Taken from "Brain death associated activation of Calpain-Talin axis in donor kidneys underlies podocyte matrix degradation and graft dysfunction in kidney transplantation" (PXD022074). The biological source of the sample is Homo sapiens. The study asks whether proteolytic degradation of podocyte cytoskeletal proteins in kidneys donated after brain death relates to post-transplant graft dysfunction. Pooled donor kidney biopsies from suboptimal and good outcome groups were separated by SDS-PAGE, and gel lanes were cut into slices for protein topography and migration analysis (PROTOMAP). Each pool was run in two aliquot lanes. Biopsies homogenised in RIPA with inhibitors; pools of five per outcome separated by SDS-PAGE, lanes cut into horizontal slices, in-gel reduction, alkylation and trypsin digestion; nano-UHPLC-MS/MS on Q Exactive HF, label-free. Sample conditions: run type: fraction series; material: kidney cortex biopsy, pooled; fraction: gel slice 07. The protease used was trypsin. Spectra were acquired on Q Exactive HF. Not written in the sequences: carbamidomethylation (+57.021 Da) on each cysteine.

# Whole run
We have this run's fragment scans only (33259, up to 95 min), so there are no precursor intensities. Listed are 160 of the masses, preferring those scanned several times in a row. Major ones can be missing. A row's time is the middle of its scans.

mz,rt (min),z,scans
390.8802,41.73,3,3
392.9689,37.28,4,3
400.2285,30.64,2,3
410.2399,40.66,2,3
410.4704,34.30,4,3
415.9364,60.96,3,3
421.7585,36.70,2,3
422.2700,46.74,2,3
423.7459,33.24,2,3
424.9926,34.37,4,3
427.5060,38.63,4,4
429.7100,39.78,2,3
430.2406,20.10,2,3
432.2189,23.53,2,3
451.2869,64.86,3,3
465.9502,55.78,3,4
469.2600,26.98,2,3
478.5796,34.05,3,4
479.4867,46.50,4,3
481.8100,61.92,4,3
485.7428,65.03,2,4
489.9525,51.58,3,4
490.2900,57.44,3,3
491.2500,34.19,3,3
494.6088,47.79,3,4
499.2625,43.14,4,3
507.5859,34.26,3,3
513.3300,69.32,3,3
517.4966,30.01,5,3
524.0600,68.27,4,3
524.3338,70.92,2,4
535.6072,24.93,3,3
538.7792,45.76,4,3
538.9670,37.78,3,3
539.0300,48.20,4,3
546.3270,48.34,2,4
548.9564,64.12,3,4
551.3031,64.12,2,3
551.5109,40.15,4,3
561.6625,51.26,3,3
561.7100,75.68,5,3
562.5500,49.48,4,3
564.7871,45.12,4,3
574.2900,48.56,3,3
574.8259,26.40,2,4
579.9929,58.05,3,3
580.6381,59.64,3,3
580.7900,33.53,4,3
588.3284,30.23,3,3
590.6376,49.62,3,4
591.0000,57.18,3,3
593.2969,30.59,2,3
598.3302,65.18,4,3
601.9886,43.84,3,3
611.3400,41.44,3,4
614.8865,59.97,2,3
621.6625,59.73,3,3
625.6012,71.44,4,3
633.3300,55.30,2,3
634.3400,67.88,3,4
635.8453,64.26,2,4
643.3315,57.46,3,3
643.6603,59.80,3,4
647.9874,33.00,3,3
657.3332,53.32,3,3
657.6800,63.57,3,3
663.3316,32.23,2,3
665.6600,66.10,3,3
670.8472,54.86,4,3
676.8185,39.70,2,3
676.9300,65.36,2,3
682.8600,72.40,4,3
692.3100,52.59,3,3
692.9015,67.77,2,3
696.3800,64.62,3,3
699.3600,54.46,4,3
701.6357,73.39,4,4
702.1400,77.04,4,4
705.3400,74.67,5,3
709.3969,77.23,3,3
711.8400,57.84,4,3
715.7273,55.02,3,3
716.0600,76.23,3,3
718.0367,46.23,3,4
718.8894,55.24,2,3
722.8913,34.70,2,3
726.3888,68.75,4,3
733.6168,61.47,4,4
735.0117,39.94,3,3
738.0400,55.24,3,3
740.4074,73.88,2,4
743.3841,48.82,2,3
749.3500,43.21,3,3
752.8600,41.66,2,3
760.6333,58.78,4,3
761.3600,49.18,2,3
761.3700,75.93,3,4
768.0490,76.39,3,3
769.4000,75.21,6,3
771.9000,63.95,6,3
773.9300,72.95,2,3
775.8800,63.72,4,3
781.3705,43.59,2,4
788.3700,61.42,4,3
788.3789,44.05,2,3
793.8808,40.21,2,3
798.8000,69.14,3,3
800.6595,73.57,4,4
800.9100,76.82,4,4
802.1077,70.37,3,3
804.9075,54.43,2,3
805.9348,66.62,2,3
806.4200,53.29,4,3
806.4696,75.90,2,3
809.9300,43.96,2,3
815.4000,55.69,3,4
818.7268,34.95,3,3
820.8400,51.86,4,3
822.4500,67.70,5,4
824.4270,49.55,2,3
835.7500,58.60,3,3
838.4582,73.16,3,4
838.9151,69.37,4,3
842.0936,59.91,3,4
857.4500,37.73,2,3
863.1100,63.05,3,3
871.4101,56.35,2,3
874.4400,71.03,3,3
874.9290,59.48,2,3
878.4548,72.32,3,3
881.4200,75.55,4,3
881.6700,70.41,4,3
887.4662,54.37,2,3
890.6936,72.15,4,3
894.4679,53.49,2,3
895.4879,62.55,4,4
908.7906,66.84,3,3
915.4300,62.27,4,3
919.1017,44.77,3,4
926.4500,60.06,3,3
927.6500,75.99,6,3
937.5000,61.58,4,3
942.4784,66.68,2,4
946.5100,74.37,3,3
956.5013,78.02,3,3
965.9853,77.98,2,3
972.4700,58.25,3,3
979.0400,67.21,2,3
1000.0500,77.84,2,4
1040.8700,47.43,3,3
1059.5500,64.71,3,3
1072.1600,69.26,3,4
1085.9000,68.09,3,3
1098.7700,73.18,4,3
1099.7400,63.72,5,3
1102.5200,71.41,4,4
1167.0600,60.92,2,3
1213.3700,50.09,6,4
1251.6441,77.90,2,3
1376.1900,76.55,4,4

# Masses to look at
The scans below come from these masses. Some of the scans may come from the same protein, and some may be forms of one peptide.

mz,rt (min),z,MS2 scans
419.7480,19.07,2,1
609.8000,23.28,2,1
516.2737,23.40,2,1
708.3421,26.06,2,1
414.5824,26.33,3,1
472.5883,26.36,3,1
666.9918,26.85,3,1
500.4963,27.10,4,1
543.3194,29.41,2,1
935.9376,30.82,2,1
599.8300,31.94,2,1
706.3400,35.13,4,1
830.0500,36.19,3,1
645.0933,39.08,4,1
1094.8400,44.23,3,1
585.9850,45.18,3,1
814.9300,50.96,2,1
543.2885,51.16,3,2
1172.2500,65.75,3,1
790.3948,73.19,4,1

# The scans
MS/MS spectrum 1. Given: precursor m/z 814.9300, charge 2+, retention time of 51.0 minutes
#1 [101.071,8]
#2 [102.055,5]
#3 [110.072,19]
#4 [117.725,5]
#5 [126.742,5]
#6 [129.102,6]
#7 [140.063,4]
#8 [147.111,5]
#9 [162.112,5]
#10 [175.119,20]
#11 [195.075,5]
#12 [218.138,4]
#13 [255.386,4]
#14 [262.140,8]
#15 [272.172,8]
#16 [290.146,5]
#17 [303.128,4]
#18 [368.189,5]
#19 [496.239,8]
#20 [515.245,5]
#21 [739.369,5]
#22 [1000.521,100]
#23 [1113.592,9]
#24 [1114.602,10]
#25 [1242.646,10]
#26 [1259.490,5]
First choice: GAGSLELPAWVKEDR as its M+1 isotope
Probability: 0.90
Lower-ranked matches: none
From: Paralemmin-3 (PALM3, A6NDB9)
Fragment matches:
m/z 101.071: a2
m/z 102.055: imm. E
m/z 175.119: y1
m/z 290.146: y2
m/z 368.189: b5-H2O
m/z 515.245: b6
m/z 1000.521: y8
m/z 1242.646: y10

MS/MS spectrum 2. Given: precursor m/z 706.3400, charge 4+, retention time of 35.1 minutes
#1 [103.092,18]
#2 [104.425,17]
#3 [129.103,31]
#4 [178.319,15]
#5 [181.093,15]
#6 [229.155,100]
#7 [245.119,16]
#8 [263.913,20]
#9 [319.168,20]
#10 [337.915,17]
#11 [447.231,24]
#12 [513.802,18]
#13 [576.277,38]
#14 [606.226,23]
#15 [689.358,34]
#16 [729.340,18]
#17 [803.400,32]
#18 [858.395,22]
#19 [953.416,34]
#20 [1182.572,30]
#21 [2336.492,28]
First choice: RGGEESLETEKTQGTEGDLNLEQGSR as its M+2 isotope
Probability: 0.75
Lower-ranked matches: RGGEESLETEKTQ[Deamidated]GTEGDLNLEQGSR as its M+1 isotope (0.15)
From: Paralemmin-3 (PALM3, A6NDB9)
Fragment matches under the best match:
m/z 447.231: y4
m/z 576.277: y5
m/z 689.358: y6
m/z 803.400: y7
m/z 858.395: b8

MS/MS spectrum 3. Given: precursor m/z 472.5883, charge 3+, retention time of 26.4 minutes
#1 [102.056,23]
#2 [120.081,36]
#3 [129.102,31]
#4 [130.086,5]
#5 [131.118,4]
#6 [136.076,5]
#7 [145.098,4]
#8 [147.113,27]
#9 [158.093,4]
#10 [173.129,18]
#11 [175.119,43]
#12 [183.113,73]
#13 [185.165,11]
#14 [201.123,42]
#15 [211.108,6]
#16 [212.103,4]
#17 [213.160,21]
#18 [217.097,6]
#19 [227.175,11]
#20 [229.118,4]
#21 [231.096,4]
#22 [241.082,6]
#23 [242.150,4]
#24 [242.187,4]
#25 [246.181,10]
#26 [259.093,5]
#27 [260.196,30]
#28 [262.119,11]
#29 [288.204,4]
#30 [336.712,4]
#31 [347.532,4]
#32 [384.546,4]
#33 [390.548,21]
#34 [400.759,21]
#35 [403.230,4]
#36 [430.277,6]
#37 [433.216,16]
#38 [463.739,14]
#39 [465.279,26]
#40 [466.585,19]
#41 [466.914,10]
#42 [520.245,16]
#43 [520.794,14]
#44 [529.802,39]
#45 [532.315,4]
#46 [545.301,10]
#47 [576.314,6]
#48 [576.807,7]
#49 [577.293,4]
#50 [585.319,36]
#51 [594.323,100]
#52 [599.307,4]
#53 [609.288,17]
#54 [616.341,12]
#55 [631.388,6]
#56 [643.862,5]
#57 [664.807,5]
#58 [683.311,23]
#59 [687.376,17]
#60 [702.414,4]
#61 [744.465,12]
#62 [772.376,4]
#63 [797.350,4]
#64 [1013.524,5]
First choice: EVEEEKLRVER
Probability: 0.99
Lower-ranked matches: none
From: Paralemmin-3 (PALM3, A6NDB9)
Fragment matches:
m/z 102.056: a1
m/z 158.093: y1-NH3
m/z 175.119: y1
m/z 201.123: a2
m/z 211.108: b2-H2O
m/z 229.118: b2
m/z 231.096: internal EE-CO
m/z 241.082: internal EE-H2O
m/z 242.187: internal KL
m/z 259.093: internal EE
m/z 336.712: y5²⁺
m/z 400.759: y6²⁺
m/z 403.230: y3
m/z 465.279: y7²⁺
m/z 466.585: prec-H2O³⁺
m/z 466.914: prec-NH3³⁺
m/z 520.794: y8-H2O²⁺
m/z 529.802: y8²⁺
m/z 585.319: y9-H2O²⁺
m/z 594.323: y9²⁺
m/z 643.862: y10²⁺
m/z 1013.524: b8

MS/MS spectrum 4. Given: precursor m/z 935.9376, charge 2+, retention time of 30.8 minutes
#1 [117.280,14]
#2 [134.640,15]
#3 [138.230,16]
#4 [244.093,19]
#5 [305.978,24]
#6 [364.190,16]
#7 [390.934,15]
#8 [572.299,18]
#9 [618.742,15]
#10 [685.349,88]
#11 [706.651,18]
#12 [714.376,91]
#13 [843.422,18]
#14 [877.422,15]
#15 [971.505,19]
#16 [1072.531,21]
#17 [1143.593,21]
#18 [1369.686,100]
First choice: GGEEEPEATKEPLEAER
Probability: 0.90
Lower-ranked matches: none
From: Paralemmin-3 (PALM3, A6NDB9)
Fragment matches:
m/z 244.093: b3
m/z 572.299: y10²⁺
m/z 685.349: y12²⁺
m/z 714.376: y6
m/z 843.422: y7
m/z 971.505: y8
m/z 1143.593: y10
m/z 1369.686: y12

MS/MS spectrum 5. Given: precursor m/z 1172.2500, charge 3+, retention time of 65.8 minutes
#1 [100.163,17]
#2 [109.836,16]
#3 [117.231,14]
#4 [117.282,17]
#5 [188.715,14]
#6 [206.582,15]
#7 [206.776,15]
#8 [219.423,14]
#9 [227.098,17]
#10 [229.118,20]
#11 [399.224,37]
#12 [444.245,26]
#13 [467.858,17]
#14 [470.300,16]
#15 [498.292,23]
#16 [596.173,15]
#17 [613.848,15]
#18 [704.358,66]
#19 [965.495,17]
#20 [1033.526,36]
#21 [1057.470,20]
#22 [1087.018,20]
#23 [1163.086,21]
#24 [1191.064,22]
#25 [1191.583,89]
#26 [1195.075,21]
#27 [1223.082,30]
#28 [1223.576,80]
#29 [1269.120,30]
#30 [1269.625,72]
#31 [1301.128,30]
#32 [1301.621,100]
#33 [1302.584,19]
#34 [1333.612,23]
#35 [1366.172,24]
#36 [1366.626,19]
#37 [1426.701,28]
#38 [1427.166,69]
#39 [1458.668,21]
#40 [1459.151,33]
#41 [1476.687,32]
First choice: GIVEVVWEGVGGSDAEAM[Oxidation]GEIGRVPEVVQ[Deamidated]TSSPR as its M+1 isotope
Probability: 0.40
Lower-ranked matches: GIVEVVWEGVGGSDAEAM[Oxidation]GEIGRVPEVVQTSSPR as its M+2 isotope (0.15); another sequence or form (0.45)
From: Paralemmin-3 (PALM3, A6NDB9), if the peptide is right
Fragment matches under the best match:
m/z 399.224: b4
m/z 470.300: a5
m/z 498.292: b5
m/z 965.495: y18²⁺
m/z 1191.583: y24-CH4SO²⁺
m/z 1195.075: y23²⁺
m/z 1223.576: y24²⁺
m/z 1269.625: b13
m/z 1301.621: y26²⁺
m/z 1366.172: y27²⁺

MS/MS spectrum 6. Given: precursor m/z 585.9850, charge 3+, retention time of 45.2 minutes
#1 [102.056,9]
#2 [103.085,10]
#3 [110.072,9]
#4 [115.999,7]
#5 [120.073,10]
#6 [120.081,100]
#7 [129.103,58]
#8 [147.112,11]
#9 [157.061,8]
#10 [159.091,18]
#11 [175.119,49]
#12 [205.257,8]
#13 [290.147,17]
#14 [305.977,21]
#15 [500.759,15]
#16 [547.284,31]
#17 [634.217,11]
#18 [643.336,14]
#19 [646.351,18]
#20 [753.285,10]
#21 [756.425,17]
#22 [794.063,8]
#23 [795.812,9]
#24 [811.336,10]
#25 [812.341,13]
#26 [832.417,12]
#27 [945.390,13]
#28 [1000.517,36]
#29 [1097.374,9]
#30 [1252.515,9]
First choice: KGAGSLELPAWVKEDR
Probability: 0.90
Lower-ranked matches: none
From: Paralemmin-3 (PALM3, A6NDB9)
Fragment matches:
m/z 102.056: imm. E
m/z 120.081: b3-H2O²⁺
m/z 159.091: imm. W
m/z 175.119: y1
m/z 290.147: y2
m/z 500.759: y8²⁺
m/z 547.284: y4
m/z 643.336: b7
m/z 646.351: y5
m/z 756.425: b8
m/z 832.417: y6
m/z 1000.517: y8

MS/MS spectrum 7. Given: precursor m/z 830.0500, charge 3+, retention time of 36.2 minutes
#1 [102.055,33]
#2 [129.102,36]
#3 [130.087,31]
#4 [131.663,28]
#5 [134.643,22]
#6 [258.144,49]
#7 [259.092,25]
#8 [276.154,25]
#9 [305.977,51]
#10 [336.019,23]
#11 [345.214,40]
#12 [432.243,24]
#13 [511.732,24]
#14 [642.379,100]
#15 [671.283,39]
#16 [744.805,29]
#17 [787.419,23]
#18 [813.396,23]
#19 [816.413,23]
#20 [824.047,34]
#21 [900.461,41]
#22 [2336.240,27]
First choice: EGDEEKRGAEEEEVEEPLGVEK as its M+1 isotope
Probability: 0.60
Lower-ranked matches: another sequence or form (0.40)
From: Paralemmin-3 (PALM3, A6NDB9), if the peptide is right
Fragment matches:
m/z 102.055: a1
m/z 129.102: y1-H2O
m/z 130.087: y1-NH3
m/z 258.144: y2-H2O
m/z 259.092: internal EE
m/z 276.154: y2
m/z 432.243: y4
m/z 642.379: y6
m/z 671.283: b12-H2O²⁺
m/z 744.805: b13²⁺
m/z 900.461: y8

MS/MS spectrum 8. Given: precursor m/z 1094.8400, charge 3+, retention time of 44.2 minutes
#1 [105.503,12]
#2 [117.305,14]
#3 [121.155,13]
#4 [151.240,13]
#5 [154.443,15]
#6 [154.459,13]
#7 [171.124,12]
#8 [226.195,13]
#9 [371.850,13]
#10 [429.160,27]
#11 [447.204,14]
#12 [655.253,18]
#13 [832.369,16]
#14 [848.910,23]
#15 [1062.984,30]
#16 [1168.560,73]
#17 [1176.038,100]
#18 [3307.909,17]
First choice: WLM[Oxidation]DGAAAVPEPSEDPTSKDPQSPEGQAQAR as its M+1 isotope
Probability: 0.55
Lower-ranked matches: another sequence or form (0.45)
From: Paralemmin-3 (PALM3, A6NDB9), if the peptide is right
Fragment matches:
m/z 429.160: internal PSED
m/z 447.204: b3
m/z 655.253: internal PEPSED
m/z 832.369: b8
m/z 848.910: y16²⁺
m/z 1062.984: y20²⁺
m/z 1168.560: y11
m/z 1176.038: y22²⁺

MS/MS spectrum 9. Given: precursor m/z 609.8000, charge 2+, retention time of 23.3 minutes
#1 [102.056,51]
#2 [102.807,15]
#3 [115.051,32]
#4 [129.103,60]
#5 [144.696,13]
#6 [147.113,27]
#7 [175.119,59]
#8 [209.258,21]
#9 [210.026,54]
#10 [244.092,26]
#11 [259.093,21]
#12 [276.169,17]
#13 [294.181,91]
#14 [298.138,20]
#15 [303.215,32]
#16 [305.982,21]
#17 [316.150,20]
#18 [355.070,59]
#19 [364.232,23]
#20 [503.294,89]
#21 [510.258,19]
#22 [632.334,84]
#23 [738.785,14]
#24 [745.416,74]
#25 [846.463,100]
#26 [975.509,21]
First choice: GGEETLEAEKR
Probability: 0.99
Lower-ranked matches: none
From: Paralemmin-3 (PALM3, A6NDB9)
Fragment matches:
m/z 102.056: imm. E
m/z 115.051: b2
m/z 175.119: y1
m/z 244.092: b3
m/z 259.093: internal EE
m/z 303.215: y2
m/z 503.294: y4
m/z 632.334: y5
m/z 745.416: y6
m/z 846.463: y7
m/z 975.509: y8

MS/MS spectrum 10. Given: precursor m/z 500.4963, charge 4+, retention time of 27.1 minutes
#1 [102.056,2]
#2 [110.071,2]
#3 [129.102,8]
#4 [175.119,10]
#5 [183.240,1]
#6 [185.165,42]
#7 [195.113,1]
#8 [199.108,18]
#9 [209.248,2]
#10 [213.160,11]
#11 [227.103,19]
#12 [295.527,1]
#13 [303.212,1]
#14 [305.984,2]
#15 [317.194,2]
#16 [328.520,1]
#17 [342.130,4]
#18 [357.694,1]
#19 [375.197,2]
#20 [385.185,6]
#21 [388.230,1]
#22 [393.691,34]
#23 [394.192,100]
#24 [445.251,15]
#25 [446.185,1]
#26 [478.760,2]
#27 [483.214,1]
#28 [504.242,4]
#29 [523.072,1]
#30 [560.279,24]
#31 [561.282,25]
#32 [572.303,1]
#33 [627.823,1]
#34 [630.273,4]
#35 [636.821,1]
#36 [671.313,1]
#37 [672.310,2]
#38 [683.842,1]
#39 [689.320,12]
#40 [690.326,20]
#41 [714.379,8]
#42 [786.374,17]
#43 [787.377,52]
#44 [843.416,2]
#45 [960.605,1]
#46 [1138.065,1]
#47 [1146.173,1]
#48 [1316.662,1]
Relative to scan 4, the neutral mass is about 128.10 Da heavier. The peaks in common include that scan's y6, y7 and y10²⁺.
First choice: KGGEEEPEATKEPLEAER
Probability: 0.90
Lower-ranked matches: none
From: Paralemmin-3 (PALM3, A6NDB9)
Fragment matches:
m/z 102.056: imm. E
m/z 175.119: y1
m/z 357.694: y6²⁺
m/z 375.197: y3
m/z 483.214: b5-H2O
m/z 504.242: y4
m/z 572.303: y10²⁺
m/z 627.823: y11-H2O²⁺
m/z 630.273: b6
m/z 636.821: y11²⁺
m/z 714.379: y6
m/z 843.416: y7
Probable second peptide in the scan: VIPEDGAAAR (2+, m/z 499.77): b2 213.160, y3 317.194, y4 388.230, y5 445.251, y6 560.279, y7 689.320, y8 786.374

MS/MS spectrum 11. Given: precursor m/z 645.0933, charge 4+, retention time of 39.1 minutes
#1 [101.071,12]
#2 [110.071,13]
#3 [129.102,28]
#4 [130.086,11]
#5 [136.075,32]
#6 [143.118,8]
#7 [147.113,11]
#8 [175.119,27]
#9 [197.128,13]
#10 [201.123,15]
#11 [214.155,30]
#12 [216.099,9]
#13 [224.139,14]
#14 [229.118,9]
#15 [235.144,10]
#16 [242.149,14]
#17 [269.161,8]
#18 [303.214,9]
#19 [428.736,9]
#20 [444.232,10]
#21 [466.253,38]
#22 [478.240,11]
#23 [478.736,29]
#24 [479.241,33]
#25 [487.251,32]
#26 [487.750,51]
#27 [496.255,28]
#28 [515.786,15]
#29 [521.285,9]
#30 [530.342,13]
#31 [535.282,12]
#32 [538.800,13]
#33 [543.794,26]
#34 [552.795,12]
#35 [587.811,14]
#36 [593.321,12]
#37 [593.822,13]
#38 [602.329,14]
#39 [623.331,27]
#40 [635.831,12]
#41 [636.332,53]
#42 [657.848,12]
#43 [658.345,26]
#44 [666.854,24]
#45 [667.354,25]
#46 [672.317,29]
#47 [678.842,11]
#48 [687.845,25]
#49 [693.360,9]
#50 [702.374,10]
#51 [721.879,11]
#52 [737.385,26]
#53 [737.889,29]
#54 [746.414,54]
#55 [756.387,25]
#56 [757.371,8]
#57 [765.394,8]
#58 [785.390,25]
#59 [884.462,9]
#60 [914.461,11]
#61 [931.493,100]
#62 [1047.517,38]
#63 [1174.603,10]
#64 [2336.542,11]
First choice: QGHRPLSQSIVEAGSVGQTDLNKR
Probability: 0.99
Lower-ranked matches: none
From: Paralemmin-3 (PALM3, A6NDB9)
Fragment matches:
m/z 101.071: a1
m/z 110.071: imm. H
m/z 175.119: y1
m/z 201.123: internal LS
m/z 216.099: internal SQ
m/z 229.118: internal VE
m/z 303.214: y2
m/z 428.736: y7-H2O²⁺
m/z 444.232: b8-NH3²⁺
m/z 466.253: y8²⁺
m/z 479.241: b4
m/z 487.251: b9-H2O²⁺
m/z 487.750: b9-NH3²⁺
m/z 496.255: b9²⁺
m/z 515.786: y9²⁺
m/z 530.342: y4
m/z 543.794: b10-H2O²⁺
m/z 552.795: b10²⁺
m/z 587.811: y11²⁺
m/z 593.321: b11-H2O²⁺
m/z 593.822: b11-NH3²⁺
m/z 602.329: b11²⁺
m/z 623.331: y12²⁺
m/z 657.848: b12-H2O²⁺
m/z 658.345: b12-NH3²⁺
m/z 666.854: b12²⁺
m/z 667.354: b12²⁺ iso1
m/z 678.842: y13-H2O²⁺
m/z 687.845: y13²⁺
m/z 693.360: b13-H2O²⁺
m/z 702.374: b13²⁺
m/z 721.879: b14-H2O²⁺
m/z 737.385: y14²⁺
m/z 737.889: y14²⁺ iso1
m/z 746.414: y6
m/z 765.394: b15-H2O²⁺
m/z 914.461: y8-NH3
m/z 931.493: y8
m/z 1174.603: y11

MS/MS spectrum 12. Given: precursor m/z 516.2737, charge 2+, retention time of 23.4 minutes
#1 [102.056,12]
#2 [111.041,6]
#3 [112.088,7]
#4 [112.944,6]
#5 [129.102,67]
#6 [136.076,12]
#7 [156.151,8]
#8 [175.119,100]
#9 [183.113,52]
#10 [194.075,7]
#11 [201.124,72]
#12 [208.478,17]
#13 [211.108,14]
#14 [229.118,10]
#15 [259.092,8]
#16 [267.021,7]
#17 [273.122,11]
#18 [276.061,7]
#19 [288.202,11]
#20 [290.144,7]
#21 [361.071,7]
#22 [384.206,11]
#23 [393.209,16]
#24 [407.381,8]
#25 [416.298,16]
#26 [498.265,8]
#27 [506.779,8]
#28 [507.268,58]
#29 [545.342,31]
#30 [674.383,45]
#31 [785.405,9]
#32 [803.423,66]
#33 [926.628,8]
First choice: EVEEEKLR
Probability: 0.99
Lower-ranked matches: none
From: Paralemmin-3 (PALM3, A6NDB9)
Fragment matches:
m/z 102.056: a1
m/z 112.088: imm. R-NH3
m/z 175.119: y1
m/z 201.124: a2
m/z 211.108: b2-H2O
m/z 229.118: b2
m/z 259.092: internal EE
m/z 288.202: y2
m/z 393.209: y6-H2O²⁺
m/z 416.298: y3
m/z 507.268: prec-H2O²⁺
m/z 545.342: y4
m/z 674.383: y5
m/z 803.423: y6

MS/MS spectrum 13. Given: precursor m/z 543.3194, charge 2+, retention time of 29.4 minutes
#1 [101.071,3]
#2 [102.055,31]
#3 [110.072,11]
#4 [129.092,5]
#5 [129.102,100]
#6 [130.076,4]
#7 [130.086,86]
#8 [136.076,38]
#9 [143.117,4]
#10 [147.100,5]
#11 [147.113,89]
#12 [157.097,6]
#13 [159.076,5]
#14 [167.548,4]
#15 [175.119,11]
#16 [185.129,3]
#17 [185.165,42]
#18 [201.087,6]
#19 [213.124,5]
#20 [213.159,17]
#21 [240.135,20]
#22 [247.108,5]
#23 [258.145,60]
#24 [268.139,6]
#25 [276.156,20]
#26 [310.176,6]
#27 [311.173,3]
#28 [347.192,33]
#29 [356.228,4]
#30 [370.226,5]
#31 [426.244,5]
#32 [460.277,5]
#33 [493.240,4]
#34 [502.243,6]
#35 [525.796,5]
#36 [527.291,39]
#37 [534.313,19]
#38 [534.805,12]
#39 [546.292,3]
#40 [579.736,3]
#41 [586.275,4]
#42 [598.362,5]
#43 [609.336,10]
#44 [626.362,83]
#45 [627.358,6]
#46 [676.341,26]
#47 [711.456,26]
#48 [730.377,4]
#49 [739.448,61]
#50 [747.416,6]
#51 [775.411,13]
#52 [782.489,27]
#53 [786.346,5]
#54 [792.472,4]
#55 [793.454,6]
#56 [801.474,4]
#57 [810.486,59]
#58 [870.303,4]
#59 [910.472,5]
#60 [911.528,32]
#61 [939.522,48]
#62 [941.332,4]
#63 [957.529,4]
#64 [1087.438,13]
First choice: QRLEVIAEK
Probability: 0.99
Lower-ranked matches: none
From: Paralemmin-3 (PALM3, A6NDB9)
Fragment matches:
m/z 101.071: a1
m/z 102.055: imm. E
m/z 129.102: y1-H2O
m/z 130.086: y1-NH3
m/z 147.113: y1
m/z 185.129: internal IA
m/z 185.165: internal VI-CO
m/z 201.087: internal AE
m/z 213.159: internal VI
m/z 258.145: y2-H2O
m/z 268.139: b2-NH3
m/z 276.156: y2
m/z 347.192: y3
m/z 370.226: b6²⁺
m/z 460.277: y4
m/z 527.291: b4
m/z 534.313: prec-H2O²⁺
m/z 534.805: prec-NH3²⁺
m/z 609.336: b5-NH3
m/z 626.362: b5
m/z 711.456: a6
m/z 739.448: b6
m/z 782.489: a7
m/z 792.472: b7-H2O
m/z 793.454: b7-NH3
m/z 801.474: y7
m/z 810.486: b7
m/z 911.528: a8
m/z 939.522: b8

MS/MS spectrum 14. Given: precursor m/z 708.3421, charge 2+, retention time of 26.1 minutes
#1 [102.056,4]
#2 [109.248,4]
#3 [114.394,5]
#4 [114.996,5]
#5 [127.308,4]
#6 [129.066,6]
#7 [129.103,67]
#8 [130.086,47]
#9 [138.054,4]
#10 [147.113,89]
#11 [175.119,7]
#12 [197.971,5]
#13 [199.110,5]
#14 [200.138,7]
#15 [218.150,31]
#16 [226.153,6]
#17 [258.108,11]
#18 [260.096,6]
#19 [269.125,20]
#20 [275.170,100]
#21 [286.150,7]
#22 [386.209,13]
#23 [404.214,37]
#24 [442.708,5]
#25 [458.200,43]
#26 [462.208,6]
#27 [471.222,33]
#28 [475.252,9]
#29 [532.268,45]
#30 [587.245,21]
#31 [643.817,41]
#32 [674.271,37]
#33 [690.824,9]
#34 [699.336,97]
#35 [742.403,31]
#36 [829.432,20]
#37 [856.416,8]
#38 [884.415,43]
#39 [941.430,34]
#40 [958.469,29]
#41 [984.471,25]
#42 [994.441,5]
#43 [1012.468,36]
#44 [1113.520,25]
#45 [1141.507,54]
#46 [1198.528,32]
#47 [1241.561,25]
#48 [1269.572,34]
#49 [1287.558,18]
First choice: ERGDESPLGAEGAK
Probability: 0.99
Lower-ranked matches: none
From: Paralemmin-3 (PALM3, A6NDB9)
Fragment matches:
m/z 102.056: a1
m/z 129.066: internal GA
m/z 129.103: y1-H2O
m/z 130.086: y1-NH3
m/z 147.113: y1
m/z 200.138: y2-H2O
m/z 218.150: y2
m/z 258.108: internal GAE
m/z 269.125: b2-NH3
m/z 275.170: y3
m/z 286.150: b2
m/z 386.209: y4-H2O
m/z 404.214: y4
m/z 442.708: b8²⁺
m/z 458.200: b4
m/z 462.208: b9-H2O²⁺
m/z 471.222: b9²⁺
m/z 475.252: y5
m/z 532.268: y6
m/z 587.245: b5
m/z 643.817: y13²⁺
m/z 674.271: b6
m/z 699.336: prec-H2O²⁺
m/z 742.403: y8
m/z 829.432: y9
m/z 856.416: a8
m/z 884.415: b8
m/z 941.430: b9
m/z 958.469: y10
m/z 984.471: a10
m/z 994.441: b10-H2O
m/z 1012.468: b10
m/z 1113.520: y12-NH3
m/z 1141.507: b11
m/z 1198.528: b12
m/z 1269.572: b13

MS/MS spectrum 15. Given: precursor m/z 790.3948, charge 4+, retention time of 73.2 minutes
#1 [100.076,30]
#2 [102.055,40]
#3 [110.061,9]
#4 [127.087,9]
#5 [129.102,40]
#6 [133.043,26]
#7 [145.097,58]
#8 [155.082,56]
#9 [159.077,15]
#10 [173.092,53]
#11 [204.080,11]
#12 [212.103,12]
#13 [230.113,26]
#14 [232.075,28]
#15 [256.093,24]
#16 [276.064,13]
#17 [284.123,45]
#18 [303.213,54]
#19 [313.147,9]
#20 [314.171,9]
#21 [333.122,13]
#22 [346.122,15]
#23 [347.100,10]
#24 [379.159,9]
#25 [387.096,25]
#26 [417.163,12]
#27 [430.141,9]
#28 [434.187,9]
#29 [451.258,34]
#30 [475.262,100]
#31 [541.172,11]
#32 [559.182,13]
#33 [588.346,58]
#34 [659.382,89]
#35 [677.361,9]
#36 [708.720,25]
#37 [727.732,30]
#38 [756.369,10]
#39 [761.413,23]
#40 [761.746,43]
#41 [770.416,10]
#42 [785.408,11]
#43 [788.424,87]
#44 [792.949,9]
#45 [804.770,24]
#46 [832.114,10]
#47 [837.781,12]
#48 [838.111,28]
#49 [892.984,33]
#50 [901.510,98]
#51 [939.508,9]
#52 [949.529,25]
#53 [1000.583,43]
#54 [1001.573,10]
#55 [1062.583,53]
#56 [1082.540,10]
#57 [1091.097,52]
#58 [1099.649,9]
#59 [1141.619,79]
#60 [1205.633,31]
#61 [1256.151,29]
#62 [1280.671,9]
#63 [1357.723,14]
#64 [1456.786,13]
First choice: ATEDCATGATGPELEAKVEEVVLEAIGDRK
Probability: 0.99
Lower-ranked matches: none
From: Paralemmin-3 (PALM3, A6NDB9)
Fragment matches:
m/z 102.055: imm. E
m/z 129.102: y1-H2O
m/z 133.043: imm. C(cam)
m/z 145.097: a2
m/z 155.082: b2-H2O
m/z 159.077: internal TG
m/z 173.092: b2
m/z 204.080: internal CA-CO
m/z 212.103: internal ATG-H2O
m/z 230.113: internal ATG
m/z 232.075: internal CA
m/z 276.064: internal DC
m/z 284.123: b3-H2O
m/z 303.213: y2
m/z 314.171: internal LEA
m/z 333.122: internal CAT
m/z 346.122: internal TED
m/z 347.100: internal DCA
m/z 417.163: b4
m/z 451.258: y8²⁺
m/z 475.262: y4
m/z 559.182: b5-H2O
m/z 588.346: y5
m/z 659.382: y6
m/z 708.720: y19³⁺
m/z 727.732: y20³⁺
m/z 761.413: y21³⁺
m/z 761.746: y21³⁺ iso1
m/z 770.416: y7-H2O
m/z 788.424: y7
m/z 792.949: y14²⁺
m/z 837.781: y24³⁺
m/z 838.111: y24³⁺ iso1
m/z 892.984: y16²⁺
m/z 901.510: y8
m/z 949.529: y17²⁺
m/z 1000.583: y9
m/z 1062.583: y19²⁺
m/z 1091.097: y20²⁺
m/z 1099.649: y10
m/z 1141.619: y21²⁺
m/z 1205.633: y23²⁺
m/z 1256.151: y24²⁺
m/z 1357.723: y12
m/z 1456.786: y13

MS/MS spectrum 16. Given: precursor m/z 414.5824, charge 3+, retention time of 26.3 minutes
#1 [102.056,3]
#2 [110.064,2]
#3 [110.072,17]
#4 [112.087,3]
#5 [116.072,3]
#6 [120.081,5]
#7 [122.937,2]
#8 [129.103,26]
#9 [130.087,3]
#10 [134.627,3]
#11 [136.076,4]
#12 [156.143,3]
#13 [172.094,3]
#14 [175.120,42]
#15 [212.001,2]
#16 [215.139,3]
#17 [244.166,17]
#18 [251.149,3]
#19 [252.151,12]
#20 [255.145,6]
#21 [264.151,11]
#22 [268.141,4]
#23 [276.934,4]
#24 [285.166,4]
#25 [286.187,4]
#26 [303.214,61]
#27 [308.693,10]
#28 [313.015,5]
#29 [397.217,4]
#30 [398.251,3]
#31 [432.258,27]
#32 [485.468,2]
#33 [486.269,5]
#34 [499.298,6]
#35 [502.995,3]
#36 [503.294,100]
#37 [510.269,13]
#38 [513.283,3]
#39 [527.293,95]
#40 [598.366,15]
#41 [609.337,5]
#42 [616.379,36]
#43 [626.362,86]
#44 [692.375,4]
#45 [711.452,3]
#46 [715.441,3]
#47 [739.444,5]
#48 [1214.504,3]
Relative to scan 13, this peptide measures about 156.10 Da heavier. Recurring here: that scan's b4, b5 and b6. Shifted by that mass: scan 13's y1 to 303.214 (y2 here), y2 to 432.258 (y3 here), y3 to 503.294 (y4 here), y4 to 616.379 (y5 here).
First choice: QRLEVIAEKR
Probability: 0.99
Lower-ranked matches: none
From: Paralemmin-3 (PALM3, A6NDB9)
Fragment matches:
m/z 102.056: imm. E
m/z 112.087: imm. R-NH3
m/z 175.120: y1
m/z 252.151: y4²⁺
m/z 255.145: b4-H2O²⁺
m/z 264.151: b4²⁺
m/z 268.141: b2-NH3
m/z 285.166: b2
m/z 286.187: y2-NH3
m/z 303.214: y2
m/z 308.693: y5²⁺
m/z 398.251: b3
m/z 432.258: y3
m/z 486.269: y4-NH3
m/z 499.298: a4
m/z 503.294: y4
m/z 510.269: b4-NH3
m/z 527.293: b4
m/z 598.366: y5-H2O
m/z 609.337: b5-NH3
m/z 616.379: y5
m/z 626.362: b5
m/z 711.452: a6
m/z 715.441: y6
m/z 739.444: b6

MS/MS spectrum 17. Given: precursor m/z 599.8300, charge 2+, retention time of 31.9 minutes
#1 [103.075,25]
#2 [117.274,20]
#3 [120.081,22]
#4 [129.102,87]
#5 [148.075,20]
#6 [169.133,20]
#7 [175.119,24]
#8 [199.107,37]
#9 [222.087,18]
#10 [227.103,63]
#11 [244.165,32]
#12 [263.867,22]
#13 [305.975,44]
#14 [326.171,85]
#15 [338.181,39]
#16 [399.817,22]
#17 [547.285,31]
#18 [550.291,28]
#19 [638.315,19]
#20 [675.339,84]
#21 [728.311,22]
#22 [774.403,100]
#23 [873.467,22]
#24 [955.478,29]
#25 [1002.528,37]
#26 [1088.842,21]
First choice: VPEVVQTSSPR
Probability: 0.90
Lower-ranked matches: none
From: Paralemmin-3 (PALM3, A6NDB9)
Fragment matches:
m/z 169.133: a2
m/z 175.119: y1
m/z 199.107: internal PE-CO
m/z 227.103: internal PE
m/z 326.171: b3
m/z 338.181: y6²⁺
m/z 547.285: y5
m/z 550.291: y10²⁺
m/z 675.339: y6
m/z 774.403: y7
m/z 873.467: y8
m/z 1002.528: y9

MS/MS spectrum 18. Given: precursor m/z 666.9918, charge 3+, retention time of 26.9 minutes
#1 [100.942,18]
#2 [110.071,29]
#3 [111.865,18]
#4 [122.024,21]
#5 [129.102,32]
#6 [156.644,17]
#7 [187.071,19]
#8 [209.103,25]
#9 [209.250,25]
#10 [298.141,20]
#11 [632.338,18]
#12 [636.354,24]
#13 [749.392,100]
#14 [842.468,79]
Compared with scan 4, this peptide measures about 128.09 Da heavier. Shifted by that mass, divided by the ion's charge: scan 4's y6 to 842.468 (y7 here), y10²⁺ to 636.354 (y11²⁺ here), y12²⁺ to 749.392 (y13²⁺ here).
First choice: GGEEEPEATKEPLEAERK
Probability: 0.60
Lower-ranked matches: another sequence or form (0.40)
From: Paralemmin-3 (PALM3, A6NDB9), if the peptide is right
Fragment matches:
m/z 129.102: y1-H2O
m/z 187.071: internal GE
m/z 298.141: internal PEA
m/z 632.338: y5
m/z 636.354: y11²⁺
m/z 749.392: y13²⁺
m/z 842.468: y7

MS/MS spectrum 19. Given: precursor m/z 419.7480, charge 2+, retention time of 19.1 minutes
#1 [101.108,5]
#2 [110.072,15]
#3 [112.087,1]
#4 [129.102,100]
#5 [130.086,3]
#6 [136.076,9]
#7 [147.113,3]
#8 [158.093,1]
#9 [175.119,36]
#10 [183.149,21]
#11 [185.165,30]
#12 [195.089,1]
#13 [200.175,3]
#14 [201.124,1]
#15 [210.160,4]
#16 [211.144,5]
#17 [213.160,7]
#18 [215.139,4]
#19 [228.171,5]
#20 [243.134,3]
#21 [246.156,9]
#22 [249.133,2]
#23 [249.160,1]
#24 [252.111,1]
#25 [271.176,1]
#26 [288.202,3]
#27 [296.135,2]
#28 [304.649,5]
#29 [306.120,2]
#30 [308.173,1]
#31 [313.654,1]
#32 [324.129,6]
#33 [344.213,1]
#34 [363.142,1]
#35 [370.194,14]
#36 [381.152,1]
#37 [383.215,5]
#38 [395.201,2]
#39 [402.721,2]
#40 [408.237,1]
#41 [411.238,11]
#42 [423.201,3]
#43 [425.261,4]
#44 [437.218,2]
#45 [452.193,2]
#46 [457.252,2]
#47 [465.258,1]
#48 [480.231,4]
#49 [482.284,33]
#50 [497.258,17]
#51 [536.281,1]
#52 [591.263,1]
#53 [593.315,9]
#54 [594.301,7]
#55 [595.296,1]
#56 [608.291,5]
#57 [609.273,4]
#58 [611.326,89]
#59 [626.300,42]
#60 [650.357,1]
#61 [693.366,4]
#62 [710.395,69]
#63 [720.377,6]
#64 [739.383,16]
First choice: KVEGHLR
Probability: 0.99
Lower-ranked matches: none
From: Paralemmin-3 (PALM3, A6NDB9)
Fragment matches:
m/z 101.108: a1
m/z 110.072: imm. H
m/z 112.087: imm. R-NH3
m/z 158.093: y1-NH3
m/z 175.119: y1
m/z 195.089: internal GH
m/z 200.175: a2
m/z 210.160: b2-H2O
m/z 211.144: b2-NH3
m/z 228.171: b2
m/z 271.176: y2-NH3
m/z 288.202: y2
m/z 306.120: internal EGH-H2O
m/z 308.173: internal GHL
m/z 324.129: internal EGH
m/z 408.237: y3-NH3
m/z 411.238: prec-NH3²⁺
m/z 423.201: internal VEGH
m/z 425.261: y3
m/z 465.258: y4-NH3
m/z 482.284: y4
m/z 593.315: y5-H2O
m/z 594.301: y5-NH3
m/z 611.326: y5
m/z 693.366: y6-NH3
m/z 710.395: y6

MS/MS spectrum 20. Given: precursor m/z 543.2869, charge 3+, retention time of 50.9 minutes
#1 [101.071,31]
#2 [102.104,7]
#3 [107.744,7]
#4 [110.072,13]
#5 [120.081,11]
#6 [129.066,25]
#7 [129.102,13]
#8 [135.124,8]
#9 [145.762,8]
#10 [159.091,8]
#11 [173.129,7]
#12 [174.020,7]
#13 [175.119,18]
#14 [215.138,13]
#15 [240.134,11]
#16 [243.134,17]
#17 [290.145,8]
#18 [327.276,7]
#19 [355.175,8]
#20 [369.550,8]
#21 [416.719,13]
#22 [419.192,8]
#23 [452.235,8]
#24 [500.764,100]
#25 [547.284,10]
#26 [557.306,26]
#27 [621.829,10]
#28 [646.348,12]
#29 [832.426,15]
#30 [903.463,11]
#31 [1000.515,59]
Against scan 6, this peptide measures about 128.09 Da lighter. The peaks in common include that scan's y1, y2, y4, y5, y6, y8 and y8²⁺.
First choice: GAGSLELPAWVKEDR
Probability: 0.99
Lower-ranked matches: none
From: Paralemmin-3 (PALM3, A6NDB9)
Fragment matches:
m/z 101.071: a2
m/z 129.066: b2
m/z 159.091: imm. W
m/z 175.119: y1
m/z 215.138: internal LE-CO
m/z 243.134: internal LE
m/z 290.145: y2
m/z 355.175: internal PAW
m/z 416.719: y6²⁺
m/z 419.192: y3
m/z 452.235: y7²⁺
m/z 500.764: y8²⁺
m/z 547.284: y4
m/z 557.306: y9²⁺
m/z 621.829: y10²⁺
m/z 646.348: y5
m/z 832.426: y6
m/z 903.463: y7
m/z 1000.515: y8

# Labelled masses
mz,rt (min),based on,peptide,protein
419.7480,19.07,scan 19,KVEGHLR,PALM3
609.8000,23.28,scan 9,GGEETLEAEKR,PALM3
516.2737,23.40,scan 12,EVEEEKLR,PALM3
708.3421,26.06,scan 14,ERGDESPLGAEGAK,PALM3
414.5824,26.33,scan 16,QRLEVIAEKR,PALM3
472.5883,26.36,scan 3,EVEEEKLRVER,PALM3
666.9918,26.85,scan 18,GGEEEPEATKEPLEAERK (uncertain),"PALM3, if the peptide is right"
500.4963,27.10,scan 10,KGGEEEPEATKEPLEAER,PALM3
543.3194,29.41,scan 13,QRLEVIAEK,PALM3
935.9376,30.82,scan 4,GGEEEPEATKEPLEAER,PALM3
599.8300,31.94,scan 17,VPEVVQTSSPR,PALM3
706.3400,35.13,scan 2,RGGEESLETEKTQGTEGDLNLEQGSR as its M+2 isotope (uncertain),PALM3
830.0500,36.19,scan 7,EGDEEKRGAEEEEVEEPLGVEK as its M+1 isotope (uncertain),"PALM3, if the peptide is right"
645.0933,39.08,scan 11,QGHRPLSQSIVEAGSVGQTDLNKR,PALM3
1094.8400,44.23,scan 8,WLM[Oxidation]DGAAAVPEPSEDPTSKDPQSPEGQAQAR as its M+1 isotope (uncertain),"PALM3, if the peptide is right"
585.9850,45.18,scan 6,KGAGSLELPAWVKEDR,PALM3
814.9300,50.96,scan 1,GAGSLELPAWVKEDR as its M+1 isotope,PALM3
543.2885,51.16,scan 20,GAGSLELPAWVKEDR,PALM3
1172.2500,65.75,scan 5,GIVEVVWEGVGGSDAEAM[Oxidation]GEIGRVPEVVQ[Deamidated]TSSPR as its M+1 isotope (only a guess),"PALM3, if the peptide is right"
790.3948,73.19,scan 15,ATEDCATGATGPELEAKVEEVVLEAIGDRK,PALM3

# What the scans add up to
- Scans 1, 2, 3, 4, 6, 9, 10, 11, 12, 13, 14, 15, 16, 17, 19 and 20: 15 peptides of Paralemmin-3 (PALM3, A6NDB9). These scans cover residues 9-18, 30-40, 118-141, 227-271, 295-305, 370-383, 459-465, 491-508 and 510-545 of its 673 residues. Scans 5, 7, 8 and 18 may belong here too.